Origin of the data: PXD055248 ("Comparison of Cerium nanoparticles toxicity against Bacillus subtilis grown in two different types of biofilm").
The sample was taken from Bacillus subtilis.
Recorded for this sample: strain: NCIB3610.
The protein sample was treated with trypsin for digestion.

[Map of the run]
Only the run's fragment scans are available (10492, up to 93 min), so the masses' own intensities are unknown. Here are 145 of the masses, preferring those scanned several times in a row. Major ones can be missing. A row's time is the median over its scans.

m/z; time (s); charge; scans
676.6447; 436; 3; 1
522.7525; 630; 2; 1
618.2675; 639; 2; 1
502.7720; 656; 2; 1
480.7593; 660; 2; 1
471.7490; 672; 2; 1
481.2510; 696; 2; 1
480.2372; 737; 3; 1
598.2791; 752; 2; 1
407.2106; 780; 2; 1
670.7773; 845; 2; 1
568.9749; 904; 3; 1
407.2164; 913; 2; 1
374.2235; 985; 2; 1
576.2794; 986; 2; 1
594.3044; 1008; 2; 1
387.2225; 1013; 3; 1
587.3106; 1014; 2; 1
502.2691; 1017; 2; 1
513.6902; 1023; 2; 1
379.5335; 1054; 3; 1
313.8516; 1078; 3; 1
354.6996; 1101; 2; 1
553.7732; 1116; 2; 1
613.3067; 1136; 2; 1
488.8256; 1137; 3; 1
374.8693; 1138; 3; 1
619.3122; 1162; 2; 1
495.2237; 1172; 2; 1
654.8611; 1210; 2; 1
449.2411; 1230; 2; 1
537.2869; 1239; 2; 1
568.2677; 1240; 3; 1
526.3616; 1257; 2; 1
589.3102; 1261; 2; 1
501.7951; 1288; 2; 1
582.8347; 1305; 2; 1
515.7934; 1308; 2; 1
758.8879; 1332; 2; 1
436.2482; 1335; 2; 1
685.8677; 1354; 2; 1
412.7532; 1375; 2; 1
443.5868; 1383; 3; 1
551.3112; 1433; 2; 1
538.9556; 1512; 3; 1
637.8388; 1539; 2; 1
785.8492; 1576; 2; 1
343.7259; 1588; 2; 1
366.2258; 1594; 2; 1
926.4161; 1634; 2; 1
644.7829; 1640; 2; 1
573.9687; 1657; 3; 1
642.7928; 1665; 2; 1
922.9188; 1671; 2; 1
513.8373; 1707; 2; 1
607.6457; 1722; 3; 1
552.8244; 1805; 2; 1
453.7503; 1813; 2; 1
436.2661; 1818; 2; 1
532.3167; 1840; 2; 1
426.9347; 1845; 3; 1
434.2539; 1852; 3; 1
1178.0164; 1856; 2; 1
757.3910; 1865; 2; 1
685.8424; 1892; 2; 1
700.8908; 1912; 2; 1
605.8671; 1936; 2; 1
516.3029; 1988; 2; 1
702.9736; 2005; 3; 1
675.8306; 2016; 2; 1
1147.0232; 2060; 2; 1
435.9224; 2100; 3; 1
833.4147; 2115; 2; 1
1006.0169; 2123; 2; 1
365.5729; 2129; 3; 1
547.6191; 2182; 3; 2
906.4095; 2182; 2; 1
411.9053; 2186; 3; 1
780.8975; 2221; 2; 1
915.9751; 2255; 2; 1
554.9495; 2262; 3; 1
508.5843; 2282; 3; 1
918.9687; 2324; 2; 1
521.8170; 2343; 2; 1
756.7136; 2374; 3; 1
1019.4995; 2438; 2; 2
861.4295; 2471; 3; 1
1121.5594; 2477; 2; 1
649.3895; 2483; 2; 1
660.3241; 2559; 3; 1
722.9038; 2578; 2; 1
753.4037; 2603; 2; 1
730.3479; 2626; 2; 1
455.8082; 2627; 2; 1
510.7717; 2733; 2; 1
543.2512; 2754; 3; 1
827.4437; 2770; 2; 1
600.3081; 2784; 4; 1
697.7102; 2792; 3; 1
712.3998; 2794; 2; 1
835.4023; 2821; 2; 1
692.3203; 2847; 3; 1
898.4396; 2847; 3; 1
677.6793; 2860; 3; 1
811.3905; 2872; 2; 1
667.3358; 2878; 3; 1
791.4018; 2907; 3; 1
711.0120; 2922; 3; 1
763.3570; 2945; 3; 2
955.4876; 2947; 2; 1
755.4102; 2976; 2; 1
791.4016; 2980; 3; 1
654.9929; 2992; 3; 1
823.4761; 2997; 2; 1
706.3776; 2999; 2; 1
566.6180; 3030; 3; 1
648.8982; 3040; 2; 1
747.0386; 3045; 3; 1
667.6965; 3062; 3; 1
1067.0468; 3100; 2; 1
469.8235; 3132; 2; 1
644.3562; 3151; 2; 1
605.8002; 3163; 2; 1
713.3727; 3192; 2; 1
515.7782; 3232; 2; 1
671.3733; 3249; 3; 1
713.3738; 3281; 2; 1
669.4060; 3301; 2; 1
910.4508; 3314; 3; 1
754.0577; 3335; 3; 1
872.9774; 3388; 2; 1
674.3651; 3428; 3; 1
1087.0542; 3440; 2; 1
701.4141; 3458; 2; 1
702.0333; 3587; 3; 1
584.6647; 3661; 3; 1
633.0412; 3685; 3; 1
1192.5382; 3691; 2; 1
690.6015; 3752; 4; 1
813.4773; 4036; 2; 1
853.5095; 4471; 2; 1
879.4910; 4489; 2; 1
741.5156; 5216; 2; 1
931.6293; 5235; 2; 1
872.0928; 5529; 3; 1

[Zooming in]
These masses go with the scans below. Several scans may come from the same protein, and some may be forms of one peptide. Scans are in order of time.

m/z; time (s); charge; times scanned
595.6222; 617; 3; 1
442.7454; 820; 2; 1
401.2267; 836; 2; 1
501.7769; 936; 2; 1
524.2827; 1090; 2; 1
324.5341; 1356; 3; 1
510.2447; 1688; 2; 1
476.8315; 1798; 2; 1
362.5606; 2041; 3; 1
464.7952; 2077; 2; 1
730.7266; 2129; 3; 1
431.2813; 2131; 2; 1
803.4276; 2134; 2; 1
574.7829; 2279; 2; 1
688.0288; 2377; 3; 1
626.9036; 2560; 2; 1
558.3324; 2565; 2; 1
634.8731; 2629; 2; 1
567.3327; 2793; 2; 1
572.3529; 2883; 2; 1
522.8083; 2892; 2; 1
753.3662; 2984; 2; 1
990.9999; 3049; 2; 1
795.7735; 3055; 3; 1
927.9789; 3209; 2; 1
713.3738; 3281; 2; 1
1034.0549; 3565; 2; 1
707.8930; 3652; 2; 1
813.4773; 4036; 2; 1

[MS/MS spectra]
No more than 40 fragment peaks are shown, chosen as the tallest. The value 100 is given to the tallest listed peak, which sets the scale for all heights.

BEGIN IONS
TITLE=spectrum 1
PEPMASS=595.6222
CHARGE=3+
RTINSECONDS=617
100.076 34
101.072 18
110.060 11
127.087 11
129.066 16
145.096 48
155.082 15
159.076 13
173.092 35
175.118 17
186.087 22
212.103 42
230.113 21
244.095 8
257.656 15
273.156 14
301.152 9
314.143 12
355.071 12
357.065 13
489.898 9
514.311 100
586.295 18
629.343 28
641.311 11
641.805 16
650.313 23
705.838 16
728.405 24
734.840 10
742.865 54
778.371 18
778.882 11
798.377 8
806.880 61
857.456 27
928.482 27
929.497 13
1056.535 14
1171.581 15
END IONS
Assignment: ATGAGQQDQAEVDPNKR
Conf.: 99%
Source protein: Dihydrolipoyllysine-residue acetyltransferase component of pyruvate dehydrogenase complex (pdhC, P21883)
Peak identities: 514.31 -> y_4, 806.88 -> y_15^2, 742.87 -> y_13^2, 145.10 -> a_2, 212.10 -> b_3-18, 173.09 -> b_2, 629.34 -> y_5, 928.48 -> y_8, 857.46 -> y_7, 728.41 -> y_6, 650.31 -> y_11^2, 186.09 -> GQ internal, 230.11 -> b_3, 586.30 -> y_10^2, 778.37 -> y_14^2, 101.07 -> immonium Q, 175.12 -> y_1, 705.84 -> y_12-17^2, 641.81 -> y_11-17^2, 129.07 -> GA internal, 155.08 -> b_2-18, 1171.58 -> y_10, 257.66 -> y_4^2, 1056.54 -> y_9, 273.16 -> a_4, 159.08 -> TG internal, 314.14 -> GQQ internal, 641.31 -> y_11-18^2, 301.15 -> b_4, 798.38 -> y_15-17^2

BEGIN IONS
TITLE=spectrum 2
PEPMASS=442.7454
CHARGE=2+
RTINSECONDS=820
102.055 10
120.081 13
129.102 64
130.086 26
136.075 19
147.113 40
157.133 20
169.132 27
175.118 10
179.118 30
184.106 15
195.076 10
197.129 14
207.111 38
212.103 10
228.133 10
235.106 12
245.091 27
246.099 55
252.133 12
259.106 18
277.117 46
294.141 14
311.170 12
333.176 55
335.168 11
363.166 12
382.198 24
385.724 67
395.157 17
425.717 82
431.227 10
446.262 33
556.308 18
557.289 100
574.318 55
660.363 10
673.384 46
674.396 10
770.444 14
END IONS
Assignment: NPVQLGEK
Conf.: 99%
Source protein: Fructosamine deglycase FrlB (frlB, O32157)
Peak identities: 557.29 -> y_5-17, 385.72 -> y_7^2, 129.10 -> y_1-18, 574.32 -> y_5, 333.18 -> y_3, 673.38 -> y_6, 147.11 -> y_1, 446.26 -> y_4, 169.13 -> PV-28 internal, 130.09 -> y_1-17, 556.31 -> y_5-18, 184.11 -> a_2, 197.13 -> PV internal, 294.14 -> b_3-17, 770.44 -> y_7, 311.17 -> b_3, 195.08 -> b_2-17, 212.10 -> b_2, 102.06 -> immonium E, 228.13 -> VQ internal

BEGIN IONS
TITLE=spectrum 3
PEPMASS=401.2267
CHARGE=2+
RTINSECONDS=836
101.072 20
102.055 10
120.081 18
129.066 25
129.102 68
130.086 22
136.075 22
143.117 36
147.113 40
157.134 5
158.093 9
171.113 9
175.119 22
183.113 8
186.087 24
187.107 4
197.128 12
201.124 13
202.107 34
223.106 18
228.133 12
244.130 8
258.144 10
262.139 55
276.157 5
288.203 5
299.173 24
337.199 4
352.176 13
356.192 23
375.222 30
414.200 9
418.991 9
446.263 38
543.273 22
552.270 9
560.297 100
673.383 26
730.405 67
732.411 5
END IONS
Assignment: AGINAIDK
Conf.: 99%
Source protein: Arginine transport system permease protein ArtQ (artQ, P54536)
Peak identities: 560.30 -> y_5, 129.10 -> y_1-18, 730.41 -> y_7, 262.14 -> y_2, 147.11 -> y_1, 446.26 -> y_4, 143.12 -> GI-28 internal, 375.22 -> y_3, 673.38 -> y_6, 129.07 -> b_2, 186.09 -> NA internal, 299.17 -> INA internal, 356.19 -> b_4, 130.09 -> y_1-17, 543.27 -> y_5-17, 101.07 -> a_2, 228.13 -> IN internal, 171.11 -> GI internal, 414.20 -> NAID internal, 158.09 -> NA-28 internal, 244.13 -> y_2-18, 337.20 -> y_6^2

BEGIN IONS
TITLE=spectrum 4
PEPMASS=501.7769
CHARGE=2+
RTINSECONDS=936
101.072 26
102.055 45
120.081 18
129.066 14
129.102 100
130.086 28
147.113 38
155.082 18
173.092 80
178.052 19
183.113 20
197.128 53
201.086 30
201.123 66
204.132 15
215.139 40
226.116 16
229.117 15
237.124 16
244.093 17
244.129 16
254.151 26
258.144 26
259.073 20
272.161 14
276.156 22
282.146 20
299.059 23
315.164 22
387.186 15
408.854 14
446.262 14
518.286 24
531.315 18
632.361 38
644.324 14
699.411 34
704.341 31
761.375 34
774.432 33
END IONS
Assignment: EVAATAIEAK
Conf.: 85%
Source protein: Uncharacterized protein YjlC (yjlC, O34633)
Peak identities: 129.10 -> y_1-18, 201.12 -> a_2, 102.06 -> a_1, 147.11 -> y_1, 632.36 -> y_6, 774.43 -> y_8, 130.09 -> y_1-17, 315.16 -> AATA internal, 282.15 -> b_3-18, 531.32 -> y_5, 226.12 -> AAT-18 internal, 244.13 -> AAT internal, 229.12 -> b_2, 272.16 -> a_3

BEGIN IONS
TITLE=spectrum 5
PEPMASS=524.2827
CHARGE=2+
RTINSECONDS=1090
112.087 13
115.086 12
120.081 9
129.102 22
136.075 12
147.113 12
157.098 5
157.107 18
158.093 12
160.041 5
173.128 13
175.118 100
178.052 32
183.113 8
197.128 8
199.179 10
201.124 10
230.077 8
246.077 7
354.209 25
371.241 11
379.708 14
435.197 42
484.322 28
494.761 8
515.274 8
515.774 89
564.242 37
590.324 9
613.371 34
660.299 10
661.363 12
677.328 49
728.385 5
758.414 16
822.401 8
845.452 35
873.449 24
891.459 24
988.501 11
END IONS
Assignment: RYDELPVR
Conf.: 99%
Source protein: Probable 6-phospho-beta-glucosidase (licH, P46320)
Peak identities: 175.12 -> y_1, 515.77 -> precursor-17^2, 677.33 -> b_5, 435.20 -> b_3, 564.24 -> b_4, 845.45 -> a_7, 613.37 -> y_5, 484.32 -> y_4, 354.21 -> y_3-17, 873.45 -> b_7, 891.46 -> y_7, 157.11 -> y_1-18, 112.09 -> immonium R-17, 158.09 -> y_1-17, 136.08 -> immonium Y, 371.24 -> y_3, 660.30 -> b_5-17, 197.13 -> PV internal, 515.27 -> precursor-18^2, 728.39 -> y_6

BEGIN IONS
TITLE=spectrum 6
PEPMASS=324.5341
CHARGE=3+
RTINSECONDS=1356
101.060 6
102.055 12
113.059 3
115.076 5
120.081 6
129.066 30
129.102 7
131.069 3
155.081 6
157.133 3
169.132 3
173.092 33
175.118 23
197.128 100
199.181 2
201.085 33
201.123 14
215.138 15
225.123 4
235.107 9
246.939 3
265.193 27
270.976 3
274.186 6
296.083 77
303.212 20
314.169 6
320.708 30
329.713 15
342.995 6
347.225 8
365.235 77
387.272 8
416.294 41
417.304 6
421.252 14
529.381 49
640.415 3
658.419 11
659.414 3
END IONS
Assignment: EIAEILKR
Conf.: 99%
Source protein: Small ribosomal subunit protein uS8 (rpsH, P12879)
Peak identities: 365.24 -> y_6^2, 529.38 -> y_4, 416.29 -> y_3, 173.09 -> AE-28 internal, 201.09 -> AE internal, 320.71 -> y_5-18^2, 265.19 -> y_4^2, 175.12 -> y_1, 303.21 -> y_2, 329.71 -> y_5^2, 215.14 -> a_2, 102.06 -> a_1, 658.42 -> y_5, 314.17 -> b_3, 225.12 -> b_2-18, 640.42 -> y_5-18

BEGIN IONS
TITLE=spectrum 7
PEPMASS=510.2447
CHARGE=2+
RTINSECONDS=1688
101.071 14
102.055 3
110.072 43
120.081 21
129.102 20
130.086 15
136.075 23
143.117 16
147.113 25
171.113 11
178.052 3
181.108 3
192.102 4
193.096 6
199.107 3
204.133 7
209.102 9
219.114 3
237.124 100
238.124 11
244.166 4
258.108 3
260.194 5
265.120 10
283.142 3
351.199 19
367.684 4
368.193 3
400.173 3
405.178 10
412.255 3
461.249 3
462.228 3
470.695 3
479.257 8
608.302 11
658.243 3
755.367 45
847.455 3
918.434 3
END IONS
Assignment: TYFEQFGK
Conf.: 99%
Source protein: Tyrosine--tRNA ligase 2 (tyrS2, P25151)
Peak identities: 237.12 -> a_2, 755.37 -> y_6, 147.11 -> y_1, 136.08 -> immonium Y, 120.08 -> immonium F, 129.10 -> y_1-18, 351.20 -> y_3, 130.09 -> y_1-17, 101.07 -> immonium Q, 238.12 -> a_2 isotope, 608.30 -> y_5, 405.18 -> FEQ internal, 265.12 -> b_2, 479.26 -> y_4, 204.13 -> y_2, 461.25 -> y_4-18, 258.11 -> EQ internal, 462.23 -> y_4-17, 918.43 -> y_7, 102.06 -> immonium E

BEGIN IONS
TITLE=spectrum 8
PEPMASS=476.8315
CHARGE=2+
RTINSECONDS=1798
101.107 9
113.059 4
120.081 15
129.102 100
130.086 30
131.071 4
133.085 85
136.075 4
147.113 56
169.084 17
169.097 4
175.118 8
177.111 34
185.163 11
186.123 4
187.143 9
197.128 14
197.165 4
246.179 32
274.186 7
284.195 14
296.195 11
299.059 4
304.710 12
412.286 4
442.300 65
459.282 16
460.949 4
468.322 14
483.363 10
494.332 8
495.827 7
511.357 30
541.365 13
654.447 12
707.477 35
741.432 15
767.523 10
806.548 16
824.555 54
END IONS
Assignment: KGLLVPVVK
Conf.: 99%
Source protein: Dihydrolipoyllysine-residue acetyltransferase component of pyruvate dehydrogenase complex (pdhC, P21883)
Peak identities: 129.10 -> y_1-18, 442.30 -> y_4, 147.11 -> y_1, 824.56 -> y_8, 707.48 -> b_7, 246.18 -> y_2, 130.09 -> y_1-17, 511.36 -> b_5, 806.55 -> b_8, 197.13 -> VP internal, 468.32 -> precursor-17^2, 284.20 -> GLL internal, 541.37 -> y_5, 304.71 -> b_6^2, 654.45 -> y_6, 296.20 -> b_6-17^2, 767.52 -> y_7, 483.36 -> a_5, 101.11 -> a_1, 494.33 -> b_5-17, 169.10 -> b_2-17, 186.12 -> b_2, 412.29 -> b_4

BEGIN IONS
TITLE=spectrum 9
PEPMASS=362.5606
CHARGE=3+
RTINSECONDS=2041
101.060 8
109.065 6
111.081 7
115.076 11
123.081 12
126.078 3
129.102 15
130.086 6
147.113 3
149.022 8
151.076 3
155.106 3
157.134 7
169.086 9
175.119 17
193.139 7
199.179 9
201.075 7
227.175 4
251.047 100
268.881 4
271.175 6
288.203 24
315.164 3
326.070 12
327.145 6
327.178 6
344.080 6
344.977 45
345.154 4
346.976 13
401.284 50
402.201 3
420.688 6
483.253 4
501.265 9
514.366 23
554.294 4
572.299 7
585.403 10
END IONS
Assignment: no reliable match

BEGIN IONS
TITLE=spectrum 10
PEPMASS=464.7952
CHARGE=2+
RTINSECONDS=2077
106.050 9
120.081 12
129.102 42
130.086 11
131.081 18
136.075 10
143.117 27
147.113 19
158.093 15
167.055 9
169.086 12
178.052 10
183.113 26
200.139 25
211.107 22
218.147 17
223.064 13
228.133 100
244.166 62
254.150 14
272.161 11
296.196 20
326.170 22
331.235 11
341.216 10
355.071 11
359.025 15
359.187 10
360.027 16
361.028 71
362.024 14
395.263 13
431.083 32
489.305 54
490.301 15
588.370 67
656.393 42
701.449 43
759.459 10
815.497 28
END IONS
Assignment: LNIVGTLAK
Conf.: 99%
Source protein: Probable 6-phospho-beta-glucosidase (licH, P46320)
Peak identities: 228.13 -> b_2, 588.37 -> y_6, 489.31 -> y_5, 701.45 -> y_7, 129.10 -> y_1-18, 815.50 -> y_8, 200.14 -> a_2, 211.11 -> b_2-17, 147.11 -> y_1, 218.15 -> y_2, 254.15 -> GTL-18 internal, 272.16 -> GTL internal, 331.24 -> y_3, 130.09 -> y_1-17, 341.22 -> b_3

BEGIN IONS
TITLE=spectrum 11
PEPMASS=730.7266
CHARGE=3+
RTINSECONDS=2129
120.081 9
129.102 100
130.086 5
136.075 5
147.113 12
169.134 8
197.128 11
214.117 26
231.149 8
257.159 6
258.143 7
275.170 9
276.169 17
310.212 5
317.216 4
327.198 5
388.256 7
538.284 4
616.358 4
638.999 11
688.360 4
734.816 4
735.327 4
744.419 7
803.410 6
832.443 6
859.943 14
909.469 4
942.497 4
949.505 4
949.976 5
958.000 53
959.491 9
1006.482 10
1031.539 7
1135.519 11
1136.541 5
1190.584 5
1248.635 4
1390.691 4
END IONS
Assignment: KFPVLNTSIDDKTDEVIQK
Conf.: 99%
Source protein: Dihydrolipoyllysine-residue acetyltransferase component of pyruvate dehydrogenase complex (pdhC, P21883)
Peak identities: 129.10 -> y_1-18, 958.00 -> y_17^2, 276.17 -> b_2, 859.94 -> y_15^2, 147.11 -> y_1, 639.00 -> y_17^3, 197.13 -> PV internal, 275.17 -> y_2, 120.08 -> immonium F, 169.13 -> PV-28 internal, 388.26 -> y_3, 258.14 -> y_2-17, 1031.54 -> y_18^2, 257.16 -> y_2-18, 803.41 -> y_14^2, 832.44 -> y_7, 1190.58 -> y_10, 949.98 -> b_17-17^2, 310.21 -> PVL internal, 130.09 -> y_1-17, 616.36 -> y_5, 949.51 -> b_17-18^2, 1390.69 -> y_12, 909.47 -> y_16^2, 538.28 -> y_9^2

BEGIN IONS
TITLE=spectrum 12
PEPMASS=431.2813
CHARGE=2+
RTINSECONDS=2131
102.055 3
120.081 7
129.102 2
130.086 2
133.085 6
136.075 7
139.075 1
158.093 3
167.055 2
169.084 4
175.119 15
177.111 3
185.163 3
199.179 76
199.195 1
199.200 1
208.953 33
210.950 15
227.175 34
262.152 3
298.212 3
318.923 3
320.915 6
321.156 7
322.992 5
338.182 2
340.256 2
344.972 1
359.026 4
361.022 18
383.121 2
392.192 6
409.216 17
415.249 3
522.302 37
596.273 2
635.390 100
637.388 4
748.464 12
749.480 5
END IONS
Assignment: IIIIAYR
Conf.: 99%
Source protein: Chemotaxis protein CheW (cheW, P39802)
Peak identities: 635.39 -> y_5, 199.18 -> a_2, 522.30 -> y_4, 227.18 -> b_2, 409.22 -> y_3, 175.12 -> y_1, 748.46 -> y_6, 136.08 -> immonium Y, 321.16 -> y_2-17, 392.19 -> y_3-17, 298.21 -> IIA internal, 158.09 -> y_1-17, 338.18 -> y_2, 340.26 -> b_3

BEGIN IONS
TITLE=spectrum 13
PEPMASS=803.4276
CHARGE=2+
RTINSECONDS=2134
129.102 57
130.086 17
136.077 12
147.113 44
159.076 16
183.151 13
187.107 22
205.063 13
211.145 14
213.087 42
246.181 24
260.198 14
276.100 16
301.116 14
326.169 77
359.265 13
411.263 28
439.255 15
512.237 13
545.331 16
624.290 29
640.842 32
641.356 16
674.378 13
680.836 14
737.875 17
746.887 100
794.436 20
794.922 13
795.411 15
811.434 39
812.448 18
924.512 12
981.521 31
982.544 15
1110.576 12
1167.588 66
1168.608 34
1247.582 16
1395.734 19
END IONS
Assignment: LPDIGEGIHEGEIVK
Conf.: 99%
Source protein: Dihydrolipoyllysine-residue acetyltransferase component of pyruvate dehydrogenase complex (pdhC, P21883)
Peak identities: 746.89 -> y_14^2, 326.17 -> b_3, 1167.59 -> y_11, 129.10 -> y_1-18, 147.11 -> y_1, 213.09 -> PD internal, 811.43 -> y_7, 640.84 -> y_12^2, 981.52 -> y_9, 624.29 -> b_12^2, 246.18 -> y_2, 794.44 -> precursor-18^2, 1395.73 -> y_13, 737.88 -> y_14-18^2, 130.09 -> y_1-17, 545.33 -> y_5, 1247.58 -> b_12, 439.26 -> b_4, 795.41 -> b_8, 211.15 -> b_2, 680.84 -> b_13^2, 183.15 -> a_2, 794.92 -> precursor-17^2, 674.38 -> y_6, 512.24 -> PDIGE internal, 359.27 -> y_3, 1110.58 -> y_10, 924.51 -> y_8

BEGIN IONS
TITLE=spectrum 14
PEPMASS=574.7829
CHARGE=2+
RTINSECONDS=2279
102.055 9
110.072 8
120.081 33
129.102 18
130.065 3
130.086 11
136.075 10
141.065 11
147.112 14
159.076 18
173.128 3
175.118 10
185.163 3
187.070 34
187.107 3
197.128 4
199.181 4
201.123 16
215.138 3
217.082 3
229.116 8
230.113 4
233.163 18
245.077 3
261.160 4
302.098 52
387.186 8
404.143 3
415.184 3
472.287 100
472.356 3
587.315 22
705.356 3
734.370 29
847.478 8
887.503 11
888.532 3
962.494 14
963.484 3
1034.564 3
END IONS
Assignment: GEDLFDPSLR
Conf.: 99%
Source protein: Uncharacterized protein YesU (yesU, O31524)
Peak identities: 472.29 -> y_4, 302.10 -> b_3, 187.07 -> b_2, 120.08 -> immonium F, 734.37 -> y_6, 587.32 -> y_5, 159.08 -> a_2, 233.16 -> LF-28 internal, 201.12 -> SL internal, 962.49 -> y_8, 175.12 -> y_1, 102.06 -> immonium E, 847.48 -> y_7, 387.19 -> a_4, 229.12 -> DL internal, 261.16 -> LF internal, 173.13 -> SL-28 internal, 217.08 -> ED-28 internal, 415.18 -> b_4, 245.08 -> ED internal

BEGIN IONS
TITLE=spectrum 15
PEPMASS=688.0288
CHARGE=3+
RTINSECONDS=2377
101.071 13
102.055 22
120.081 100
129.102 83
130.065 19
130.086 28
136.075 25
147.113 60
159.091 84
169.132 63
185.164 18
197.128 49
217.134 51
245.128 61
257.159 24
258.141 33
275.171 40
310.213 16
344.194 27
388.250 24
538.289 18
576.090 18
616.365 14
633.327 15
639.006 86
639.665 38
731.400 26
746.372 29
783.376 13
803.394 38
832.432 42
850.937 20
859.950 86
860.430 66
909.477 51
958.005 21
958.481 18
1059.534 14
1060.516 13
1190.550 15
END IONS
Relative to scan 11, this peptide measures about 128.09 Da lighter. The peaks in common include that scan's y_5, y_7, y_9^2, y_14^2, y_15^2, y_16^2, y_17^2 and y_17^3.
Assignment: FPVLNTSIDDKTDEVIQK
Conf.: 99%
Source protein: Dihydrolipoyllysine-residue acetyltransferase component of pyruvate dehydrogenase complex (pdhC, P21883)
Peak identities: 120.08 -> immonium F, 639.01 -> y_17^3, 859.95 -> y_15^2, 129.10 -> y_1-18, 169.13 -> PV-28 internal, 245.13 -> b_2, 147.11 -> y_1, 217.13 -> a_2, 909.48 -> y_16^2, 197.13 -> PV internal, 832.43 -> y_7, 275.17 -> y_2, 803.39 -> y_14^2, 258.14 -> y_2-17, 746.37 -> y_13^2, 130.09 -> y_1-17, 344.19 -> b_3, 731.40 -> y_6, 388.25 -> y_3, 257.16 -> y_2-18, 102.06 -> immonium E, 958.01 -> y_17^2, 850.94 -> y_15-18^2, 538.29 -> y_9^2, 958.48 -> b_17^2, 310.21 -> PVL internal, 616.37 -> y_5, 101.07 -> immonium Q

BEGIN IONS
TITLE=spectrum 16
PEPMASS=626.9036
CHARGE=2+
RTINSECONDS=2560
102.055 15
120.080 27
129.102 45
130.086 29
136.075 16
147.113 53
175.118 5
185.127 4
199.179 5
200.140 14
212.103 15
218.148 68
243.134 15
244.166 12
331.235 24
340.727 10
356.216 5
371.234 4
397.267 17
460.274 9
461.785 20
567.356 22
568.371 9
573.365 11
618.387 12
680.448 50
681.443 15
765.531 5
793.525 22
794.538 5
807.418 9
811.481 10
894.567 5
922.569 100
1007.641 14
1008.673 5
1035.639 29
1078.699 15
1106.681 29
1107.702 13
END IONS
Assignment: RTIPVILEIAK
Conf.: 99%
Source protein: Probable 6-phospho-beta-glucosidase (licH, P46320)
Peak identities: 922.57 -> b_8, 218.15 -> y_2, 147.11 -> y_1, 680.45 -> b_6, 129.10 -> y_1-18, 1106.68 -> b_10, 1035.64 -> b_9, 130.09 -> y_1-17, 331.24 -> y_3, 567.36 -> b_5, 793.53 -> b_7, 461.79 -> b_8^2, 397.27 -> b_7^2, 1078.70 -> y_10-18, 243.13 -> LE internal, 102.06 -> immonium E, 200.14 -> y_2-18, 618.39 -> precursor-17^2, 573.37 -> y_5, 340.73 -> b_6^2, 460.27 -> y_4, 894.57 -> a_8, 765.53 -> a_7, 356.22 -> ILE internal, 185.13 -> IA internal, 371.23 -> b_3

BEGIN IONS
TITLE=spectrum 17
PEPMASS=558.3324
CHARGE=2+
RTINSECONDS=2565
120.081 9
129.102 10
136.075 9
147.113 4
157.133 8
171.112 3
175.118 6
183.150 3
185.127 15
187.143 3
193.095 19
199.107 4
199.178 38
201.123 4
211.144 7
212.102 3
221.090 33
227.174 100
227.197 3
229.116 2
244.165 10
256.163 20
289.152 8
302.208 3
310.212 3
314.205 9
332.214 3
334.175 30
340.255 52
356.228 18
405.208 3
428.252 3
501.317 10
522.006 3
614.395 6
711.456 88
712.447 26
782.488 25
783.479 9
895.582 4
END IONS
Assignment: GYLAPLVLNR
Conf.: 99%
Source protein: Fructosamine deglycase FrlB (frlB, O32157)
Peak identities: 711.46 -> y_6, 221.09 -> b_2, 334.18 -> b_3, 782.49 -> y_7, 193.10 -> a_2, 356.23 -> y_6^2, 185.13 -> LA internal, 501.32 -> y_4, 136.08 -> immonium Y, 157.13 -> LA-28 internal, 211.14 -> PL internal, 614.40 -> y_5, 175.12 -> y_1, 895.58 -> y_8, 183.15 -> PL-28 internal, 405.21 -> b_4, 310.21 -> PLV internal

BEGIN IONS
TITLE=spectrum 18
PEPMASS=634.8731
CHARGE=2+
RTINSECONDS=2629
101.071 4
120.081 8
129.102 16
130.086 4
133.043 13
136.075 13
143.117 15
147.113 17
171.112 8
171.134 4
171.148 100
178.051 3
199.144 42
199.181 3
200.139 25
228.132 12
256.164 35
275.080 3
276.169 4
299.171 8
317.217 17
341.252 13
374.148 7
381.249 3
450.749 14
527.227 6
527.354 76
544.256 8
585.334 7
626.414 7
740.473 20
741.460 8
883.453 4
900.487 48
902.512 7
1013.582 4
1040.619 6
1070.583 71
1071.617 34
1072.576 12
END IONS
Assignment: VVGLC(cam)NVPIGIK
Conf.: 99%
Source protein: Probable 6-phospho-beta-glucosidase (licH, P46320)
Peak identities: 171.15 -> a_2, 527.35 -> y_5, 1070.58 -> y_10, 900.49 -> y_8, 199.14 -> b_2, 256.16 -> b_3, 740.47 -> y_7, 147.11 -> y_1, 317.22 -> y_3, 129.10 -> y_1-18, 143.12 -> GL-28 internal, 450.75 -> y_8^2, 133.04 -> immonium C(cam), 171.11 -> GL internal, 626.41 -> y_6, 585.33 -> y_11^2, 374.15 -> C(cam)NV internal, 1013.58 -> y_9, 883.45 -> y_8-17, 130.09 -> y_1-17, 275.08 -> C(cam)N internal, 381.25 -> PIGI internal

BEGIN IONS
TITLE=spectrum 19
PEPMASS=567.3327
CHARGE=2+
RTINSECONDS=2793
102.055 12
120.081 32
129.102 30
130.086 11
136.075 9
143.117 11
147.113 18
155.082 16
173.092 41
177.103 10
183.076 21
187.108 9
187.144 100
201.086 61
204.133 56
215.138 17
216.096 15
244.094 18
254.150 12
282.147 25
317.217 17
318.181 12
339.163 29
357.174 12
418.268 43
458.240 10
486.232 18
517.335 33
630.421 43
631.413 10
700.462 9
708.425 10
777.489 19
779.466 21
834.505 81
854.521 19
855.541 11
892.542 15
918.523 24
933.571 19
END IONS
Assignment: TIAM(ox)IDLLVK picked at isotope +1
Conf.: 30%
Source protein: Tyrosine--tRNA ligase 2 (tyrS2, P25151), if the peptide is right
Peak identities: 187.14 -> a_2, 129.10 -> y_1-18, 918.52 -> y_8, 147.11 -> y_1, 215.14 -> b_2, 130.09 -> y_1-17, 700.46 -> y_6

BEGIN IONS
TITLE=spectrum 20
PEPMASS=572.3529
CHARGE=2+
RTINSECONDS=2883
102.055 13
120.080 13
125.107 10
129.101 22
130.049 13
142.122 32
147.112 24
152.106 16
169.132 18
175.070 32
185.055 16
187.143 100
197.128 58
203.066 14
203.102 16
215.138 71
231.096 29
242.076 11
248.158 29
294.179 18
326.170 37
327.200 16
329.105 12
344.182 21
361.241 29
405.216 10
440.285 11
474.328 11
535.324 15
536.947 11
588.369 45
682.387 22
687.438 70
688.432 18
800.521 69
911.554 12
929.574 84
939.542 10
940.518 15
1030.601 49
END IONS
Assignment: LTELVNILTK
Conf.: 99%
Source protein: Uncharacterized protein YjlC (yjlC, O34633)
Peak identities: 187.14 -> a_2, 929.57 -> y_8, 215.14 -> b_2, 687.44 -> y_6, 800.52 -> y_7, 197.13 -> b_2-18, 1030.60 -> y_9, 588.37 -> y_5, 326.17 -> b_3-18, 361.24 -> y_3, 248.16 -> y_2, 231.10 -> TE internal, 147.11 -> y_1, 129.10 -> y_1-18, 344.18 -> b_3, 203.10 -> TE-28 internal, 327.20 -> LVN internal, 102.06 -> immonium E, 911.55 -> y_8-18, 474.33 -> y_4, 440.29 -> LVNI internal

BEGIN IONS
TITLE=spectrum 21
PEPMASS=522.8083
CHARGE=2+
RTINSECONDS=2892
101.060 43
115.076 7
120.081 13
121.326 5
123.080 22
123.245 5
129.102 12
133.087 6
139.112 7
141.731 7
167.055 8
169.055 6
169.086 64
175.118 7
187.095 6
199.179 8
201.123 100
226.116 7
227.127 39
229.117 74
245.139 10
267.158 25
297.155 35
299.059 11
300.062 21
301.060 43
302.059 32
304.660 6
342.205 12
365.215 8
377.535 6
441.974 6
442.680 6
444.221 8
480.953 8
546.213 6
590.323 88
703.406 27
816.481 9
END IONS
Assignment: DLLLPQAFK
Conf.: 95%
Source protein: Arginine transport system permease protein ArtQ (artQ, P54536)
Peak identities: 201.12 -> a_2, 590.32 -> y_5, 229.12 -> b_2, 297.16 -> PQA internal, 703.41 -> y_6, 120.08 -> immonium F, 129.10 -> y_1-18, 342.21 -> b_3, 816.48 -> y_7, 444.22 -> PQAF internal, 365.22 -> y_3

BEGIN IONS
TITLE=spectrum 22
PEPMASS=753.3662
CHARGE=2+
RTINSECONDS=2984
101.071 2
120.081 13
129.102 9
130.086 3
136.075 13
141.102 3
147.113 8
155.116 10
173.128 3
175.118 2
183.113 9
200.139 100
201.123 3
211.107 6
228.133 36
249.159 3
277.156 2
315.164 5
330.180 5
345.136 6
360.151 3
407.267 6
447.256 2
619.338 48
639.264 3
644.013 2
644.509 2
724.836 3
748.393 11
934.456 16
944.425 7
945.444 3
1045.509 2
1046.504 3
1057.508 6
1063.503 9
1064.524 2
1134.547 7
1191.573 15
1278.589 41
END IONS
Assignment: NISGAEWEPDFLK
Conf.: 99%
Source protein: Probable 6-phospho-beta-glucosidase (licH, P46320)
Peak identities: 200.14 -> a_2, 619.34 -> y_5, 1278.59 -> y_11, 228.13 -> b_2, 934.46 -> y_7, 1191.57 -> y_10, 120.08 -> immonium F, 748.39 -> y_6, 183.11 -> IS-18 internal, 129.10 -> y_1-18, 1063.50 -> y_8, 147.11 -> y_1, 1134.55 -> y_9, 345.14 -> SGAE internal, 211.11 -> b_2-17, 407.27 -> y_3, 315.16 -> b_3, 360.15 -> PDF internal, 173.13 -> IS-28 internal, 130.09 -> y_1-17, 1046.50 -> y_8-18 isotope, 201.12 -> IS internal, 1045.51 -> y_8-18

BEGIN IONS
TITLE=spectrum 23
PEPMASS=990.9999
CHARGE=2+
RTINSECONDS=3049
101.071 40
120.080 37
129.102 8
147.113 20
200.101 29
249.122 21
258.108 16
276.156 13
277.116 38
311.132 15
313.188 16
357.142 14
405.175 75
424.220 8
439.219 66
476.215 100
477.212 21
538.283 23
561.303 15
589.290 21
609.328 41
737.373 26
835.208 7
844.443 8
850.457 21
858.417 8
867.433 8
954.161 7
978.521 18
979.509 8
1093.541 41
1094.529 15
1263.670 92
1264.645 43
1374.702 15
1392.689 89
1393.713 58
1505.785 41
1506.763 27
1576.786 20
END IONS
Assignment: FEQAIEGLDQLQAVYEK
Conf.: 99%
Source protein: Fructosamine deglycase FrlB (frlB, O32157)
Peak identities: 476.22 -> b_4, 1263.67 -> y_11, 1392.69 -> y_12, 405.18 -> b_3, 439.22 -> y_3, 1093.54 -> y_9, 609.33 -> y_5, 1505.79 -> y_13, 101.07 -> immonium Q, 277.12 -> b_2, 120.08 -> immonium F, 200.10 -> QA internal, 737.37 -> y_6, 538.28 -> y_4, 850.46 -> y_7, 249.12 -> a_2, 589.29 -> b_5, 147.11 -> y_1, 978.52 -> y_8, 313.19 -> QAI internal, 258.11 -> EQ internal, 561.30 -> a_5, 1374.70 -> y_12-18, 276.16 -> y_2, 844.44 -> y_15-17^2, 129.10 -> y_1-18

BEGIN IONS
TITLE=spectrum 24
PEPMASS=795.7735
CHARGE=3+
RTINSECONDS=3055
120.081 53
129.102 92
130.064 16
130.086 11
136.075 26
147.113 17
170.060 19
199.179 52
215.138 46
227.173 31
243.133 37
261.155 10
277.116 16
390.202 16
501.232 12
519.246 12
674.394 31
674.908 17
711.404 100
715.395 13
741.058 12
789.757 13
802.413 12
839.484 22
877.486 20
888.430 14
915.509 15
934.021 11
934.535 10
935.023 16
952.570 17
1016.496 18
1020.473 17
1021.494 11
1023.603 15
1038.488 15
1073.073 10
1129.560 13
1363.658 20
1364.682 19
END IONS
Assignment: ELFELYKDPNLAIKPPQLEK
Conf.: 99%
Source protein: Probable 6-phospho-beta-glucosidase (licH, P46320)
Peak identities: 711.40 -> y_6, 129.10 -> y_1-18, 120.08 -> immonium F, 215.14 -> a_2, 243.13 -> b_2, 674.39 -> y_12^2, 136.08 -> immonium Y, 839.48 -> y_7, 877.49 -> y_15^2, 147.11 -> y_1, 952.57 -> y_8, 390.20 -> b_3, 277.12 -> FE internal, 935.02 -> b_16^2, 1038.49 -> b_8, 1023.60 -> y_9, 789.76 -> precursor-18^3, 519.25 -> b_4, 501.23 -> b_4-18, 130.09 -> y_1-17, 1021.49 -> b_8-17, 934.02 -> y_16^2, 261.16 -> LF internal

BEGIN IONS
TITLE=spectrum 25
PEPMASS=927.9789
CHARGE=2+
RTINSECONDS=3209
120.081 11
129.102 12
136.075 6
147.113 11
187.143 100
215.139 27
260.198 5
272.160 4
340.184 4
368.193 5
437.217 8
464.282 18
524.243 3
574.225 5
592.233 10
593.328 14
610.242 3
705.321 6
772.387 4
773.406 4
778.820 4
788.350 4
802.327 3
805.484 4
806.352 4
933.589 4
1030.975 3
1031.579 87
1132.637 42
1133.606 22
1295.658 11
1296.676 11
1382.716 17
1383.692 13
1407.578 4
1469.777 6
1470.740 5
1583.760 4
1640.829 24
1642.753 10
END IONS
Assignment: TIGGGSSYTPELVEGFIK
Conf.: 99%
Source protein: Probable 6-phospho-beta-glucosidase (licH, P46320)
Peak identities: 187.14 -> a_2, 1031.58 -> y_9, 1132.64 -> y_10, 215.14 -> b_2, 1640.83 -> y_16, 464.28 -> y_4, 1382.72 -> y_12, 593.33 -> y_5, 129.10 -> y_1-18, 120.08 -> immonium F, 147.11 -> y_1, 136.08 -> immonium Y, 705.32 -> b_8-18, 1469.78 -> y_13, 260.20 -> y_2, 368.19 -> b_5-18, 805.48 -> y_7, 340.18 -> PEL internal, 806.35 -> b_9-18, 272.16 -> b_3

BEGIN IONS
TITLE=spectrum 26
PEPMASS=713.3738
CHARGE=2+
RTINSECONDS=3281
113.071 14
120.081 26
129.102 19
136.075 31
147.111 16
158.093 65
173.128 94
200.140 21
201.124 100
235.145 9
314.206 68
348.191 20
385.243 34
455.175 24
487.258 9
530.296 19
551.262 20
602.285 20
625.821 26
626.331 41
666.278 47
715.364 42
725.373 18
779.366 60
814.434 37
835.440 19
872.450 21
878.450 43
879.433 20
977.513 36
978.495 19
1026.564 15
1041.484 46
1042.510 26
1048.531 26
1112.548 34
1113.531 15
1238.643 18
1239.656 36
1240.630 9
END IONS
Assignment: SILAYVLDQTM(ox)R
Conf.: 99%
Source protein: Valine--tRNA ligase (valS, Q05873)
Peak identities: 201.12 -> b_2, 173.13 -> a_2, 314.21 -> b_3, 158.09 -> y_1-17, 779.37 -> y_6, 666.28 -> y_5, 1041.48 -> y_8, 878.45 -> y_7, 814.43 -> y_7-64, 1112.55 -> y_9, 385.24 -> b_4, 136.08 -> immonium Y, 1048.53 -> y_9-64, 348.19 -> LAY internal, 602.29 -> y_5-64, 551.26 -> y_4, 530.30 -> b_5-18, 487.26 -> y_4-64

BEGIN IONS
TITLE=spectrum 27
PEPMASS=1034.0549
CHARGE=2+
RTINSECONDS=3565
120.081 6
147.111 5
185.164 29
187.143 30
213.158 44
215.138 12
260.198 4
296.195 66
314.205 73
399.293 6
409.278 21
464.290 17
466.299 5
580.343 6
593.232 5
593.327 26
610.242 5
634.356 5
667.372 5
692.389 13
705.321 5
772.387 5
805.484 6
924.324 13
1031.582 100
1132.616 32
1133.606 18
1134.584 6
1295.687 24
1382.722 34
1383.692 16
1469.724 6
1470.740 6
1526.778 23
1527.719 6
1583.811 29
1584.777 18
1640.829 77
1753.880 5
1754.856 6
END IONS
Against scan 25, this peptide measures about 212.15 Da heavier. Shared peaks include that scan's y_2, y_4, y_5, y_7, y_9, y_10, y_12 and y_16.
Assignment: IVTIGGGSSYTPELVEGFIK
Conf.: 99%
Source protein: Probable 6-phospho-beta-glucosidase (licH, P46320)
Peak identities: 1031.58 -> y_9, 1640.83 -> y_16, 314.21 -> b_3, 296.20 -> b_3-18, 213.16 -> b_2, 1382.72 -> y_12, 1132.62 -> y_10, 187.14 -> TI-28 internal, 185.16 -> a_2, 1583.81 -> y_15, 593.33 -> y_5, 1295.69 -> y_11, 1526.78 -> y_14, 409.28 -> b_4-18, 1133.61 -> b_12, 464.29 -> y_4, 692.39 -> y_6, 215.14 -> TI internal, 1470.74 -> y_13 isotope, 1469.72 -> y_13, 580.34 -> b_7-18, 120.08 -> immonium F, 805.48 -> y_7, 1753.88 -> y_17, 466.30 -> b_5-18, 667.37 -> b_8-18, 147.11 -> y_1, 260.20 -> y_2

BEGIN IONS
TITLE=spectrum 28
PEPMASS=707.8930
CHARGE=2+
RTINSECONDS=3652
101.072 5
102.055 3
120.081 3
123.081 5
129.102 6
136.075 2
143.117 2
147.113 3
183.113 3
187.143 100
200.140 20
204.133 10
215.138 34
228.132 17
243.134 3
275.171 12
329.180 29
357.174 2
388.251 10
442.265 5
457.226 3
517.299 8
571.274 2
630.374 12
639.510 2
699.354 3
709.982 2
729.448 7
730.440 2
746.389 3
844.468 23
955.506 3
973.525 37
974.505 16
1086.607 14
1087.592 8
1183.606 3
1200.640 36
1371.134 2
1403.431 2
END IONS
Assignment: TLNLEDVIELAGK
Conf.: 99%
Source protein: Tyrosine--tRNA ligase 2 (tyrS2, P25151)
Peak identities: 187.14 -> a_2, 973.53 -> y_9, 1200.64 -> y_11, 215.14 -> b_2, 329.18 -> b_3, 844.47 -> y_8, 200.14 -> LN-28 internal, 228.13 -> LN internal, 1086.61 -> y_10, 630.37 -> y_6, 275.17 -> y_3, 388.25 -> y_4, 204.13 -> y_2, 517.30 -> y_5, 729.45 -> y_7, 129.10 -> y_1-18, 442.27 -> b_4, 102.06 -> immonium E, 243.13 -> LE internal, 1183.61 -> y_11-17, 457.23 -> LEDV internal, 955.51 -> y_9-18, 147.11 -> y_1, 357.17 -> NLE internal

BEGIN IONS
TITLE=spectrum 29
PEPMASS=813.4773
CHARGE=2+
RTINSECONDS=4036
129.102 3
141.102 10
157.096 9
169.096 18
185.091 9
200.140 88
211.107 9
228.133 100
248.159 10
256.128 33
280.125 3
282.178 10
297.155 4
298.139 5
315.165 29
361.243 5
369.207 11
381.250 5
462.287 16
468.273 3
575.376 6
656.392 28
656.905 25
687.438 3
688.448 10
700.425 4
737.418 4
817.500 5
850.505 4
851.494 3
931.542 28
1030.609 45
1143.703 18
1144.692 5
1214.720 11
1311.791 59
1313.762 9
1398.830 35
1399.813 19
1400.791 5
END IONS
Assignment: NISPAIVNELITLTK
Conf.: 99%
Source protein: Arginine transport system permease protein ArtQ (artQ, P54536)
Peak identities: 228.13 -> b_2, 200.14 -> a_2, 1311.79 -> y_12, 1030.61 -> y_9, 1398.83 -> y_13, 256.13 -> SPA internal, 315.17 -> b_3, 656.39 -> y_12^2, 931.54 -> y_8, 1143.70 -> y_10, 169.10 -> PA internal, 462.29 -> y_4, 1214.72 -> y_11, 248.16 -> y_2, 688.45 -> y_6, 141.10 -> PA-28 internal, 282.18 -> PAI internal, 185.09 -> SP internal, 211.11 -> b_2-17, 157.10 -> SP-28 internal, 575.38 -> y_5, 817.50 -> y_7, 361.24 -> y_3, 381.25 -> PAIV internal, 298.14 -> b_3-17, 297.16 -> b_3-18, 129.10 -> y_1-18

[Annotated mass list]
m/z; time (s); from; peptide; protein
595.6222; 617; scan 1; ATGAGQQDQAEVDPNKR; pdhC
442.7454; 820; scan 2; NPVQLGEK; frlB
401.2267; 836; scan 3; AGINAIDK; artQ
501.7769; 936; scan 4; EVAATAIEAK; yjlC
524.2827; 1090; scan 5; RYDELPVR; licH
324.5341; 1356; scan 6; EIAEILKR; rpsH
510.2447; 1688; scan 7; TYFEQFGK; tyrS2
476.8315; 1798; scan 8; KGLLVPVVK; pdhC
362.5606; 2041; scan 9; unlabelled; -
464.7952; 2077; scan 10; LNIVGTLAK; licH
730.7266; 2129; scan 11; KFPVLNTSIDDKTDEVIQK; pdhC
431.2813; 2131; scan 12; IIIIAYR; cheW
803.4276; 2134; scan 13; LPDIGEGIHEGEIVK; pdhC
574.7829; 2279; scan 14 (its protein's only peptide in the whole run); GEDLFDPSLR; yesU (rests on one peptide)
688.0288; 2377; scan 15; FPVLNTSIDDKTDEVIQK; pdhC
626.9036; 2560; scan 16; RTIPVILEIAK; licH
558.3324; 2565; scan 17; GYLAPLVLNR; frlB
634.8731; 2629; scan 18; VVGLC(cam)NVPIGIK; licH
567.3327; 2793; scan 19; TIAM(ox)IDLLVK picked at isotope +1 (only a guess); tyrS2, if the peptide is right
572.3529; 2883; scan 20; LTELVNILTK; yjlC
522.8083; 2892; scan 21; DLLLPQAFK; artQ
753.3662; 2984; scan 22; NISGAEWEPDFLK; licH
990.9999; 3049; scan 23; FEQAIEGLDQLQAVYEK; frlB
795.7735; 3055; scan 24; ELFELYKDPNLAIKPPQLEK; licH
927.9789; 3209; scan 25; TIGGGSSYTPELVEGFIK; licH
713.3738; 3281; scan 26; SILAYVLDQTM(ox)R; valS
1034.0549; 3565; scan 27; IVTIGGGSSYTPELVEGFIK; licH
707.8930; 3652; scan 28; TLNLEDVIELAGK; tyrS2
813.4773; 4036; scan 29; NISPAIVNELITLTK; artQ

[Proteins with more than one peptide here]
- Scans 1, 8, 11, 13 and 15: 5 peptides of Dihydrolipoyllysine-residue acetyltransferase component of pyruvate dehydrogenase complex (pdhC, P21883). These scans cover residues 7-21, 123-139, 283-301 and 314-322 of its 442 residues.
- Scans 2, 17 and 23: 3 peptides of Fructosamine deglycase FrlB (frlB, O32157). These scans cover residues 67-74, 157-173 and 291-300 of its 328 residues.
- Scans 3, 21 and 29: 3 peptides of Arginine transport system permease protein ArtQ (artQ, P54536). These scans cover residues 110-117 and 136-159 of its 219 residues.
- Scans 4 and 20: 2 peptides of Uncharacterized protein YjlC (yjlC, O34633). These scans cover residues 42-51 and 86-95 of its 140 residues.
- Scans 5, 10, 16, 18, 22, 24, 25 and 27: 8 peptides of Probable 6-phospho-beta-glucosidase (licH, P46320). These scans cover residues 7-34, 48-56, 124-134, 168-179, 235-247 and 290-309 of its 442 residues.
- Scans 7 and 28: 2 peptides of Tyrosine--tRNA ligase 2 (tyrS2, P25151). These scans cover residues 119-126 and 144-156 of its 413 residues. Scan 19 may belong here too.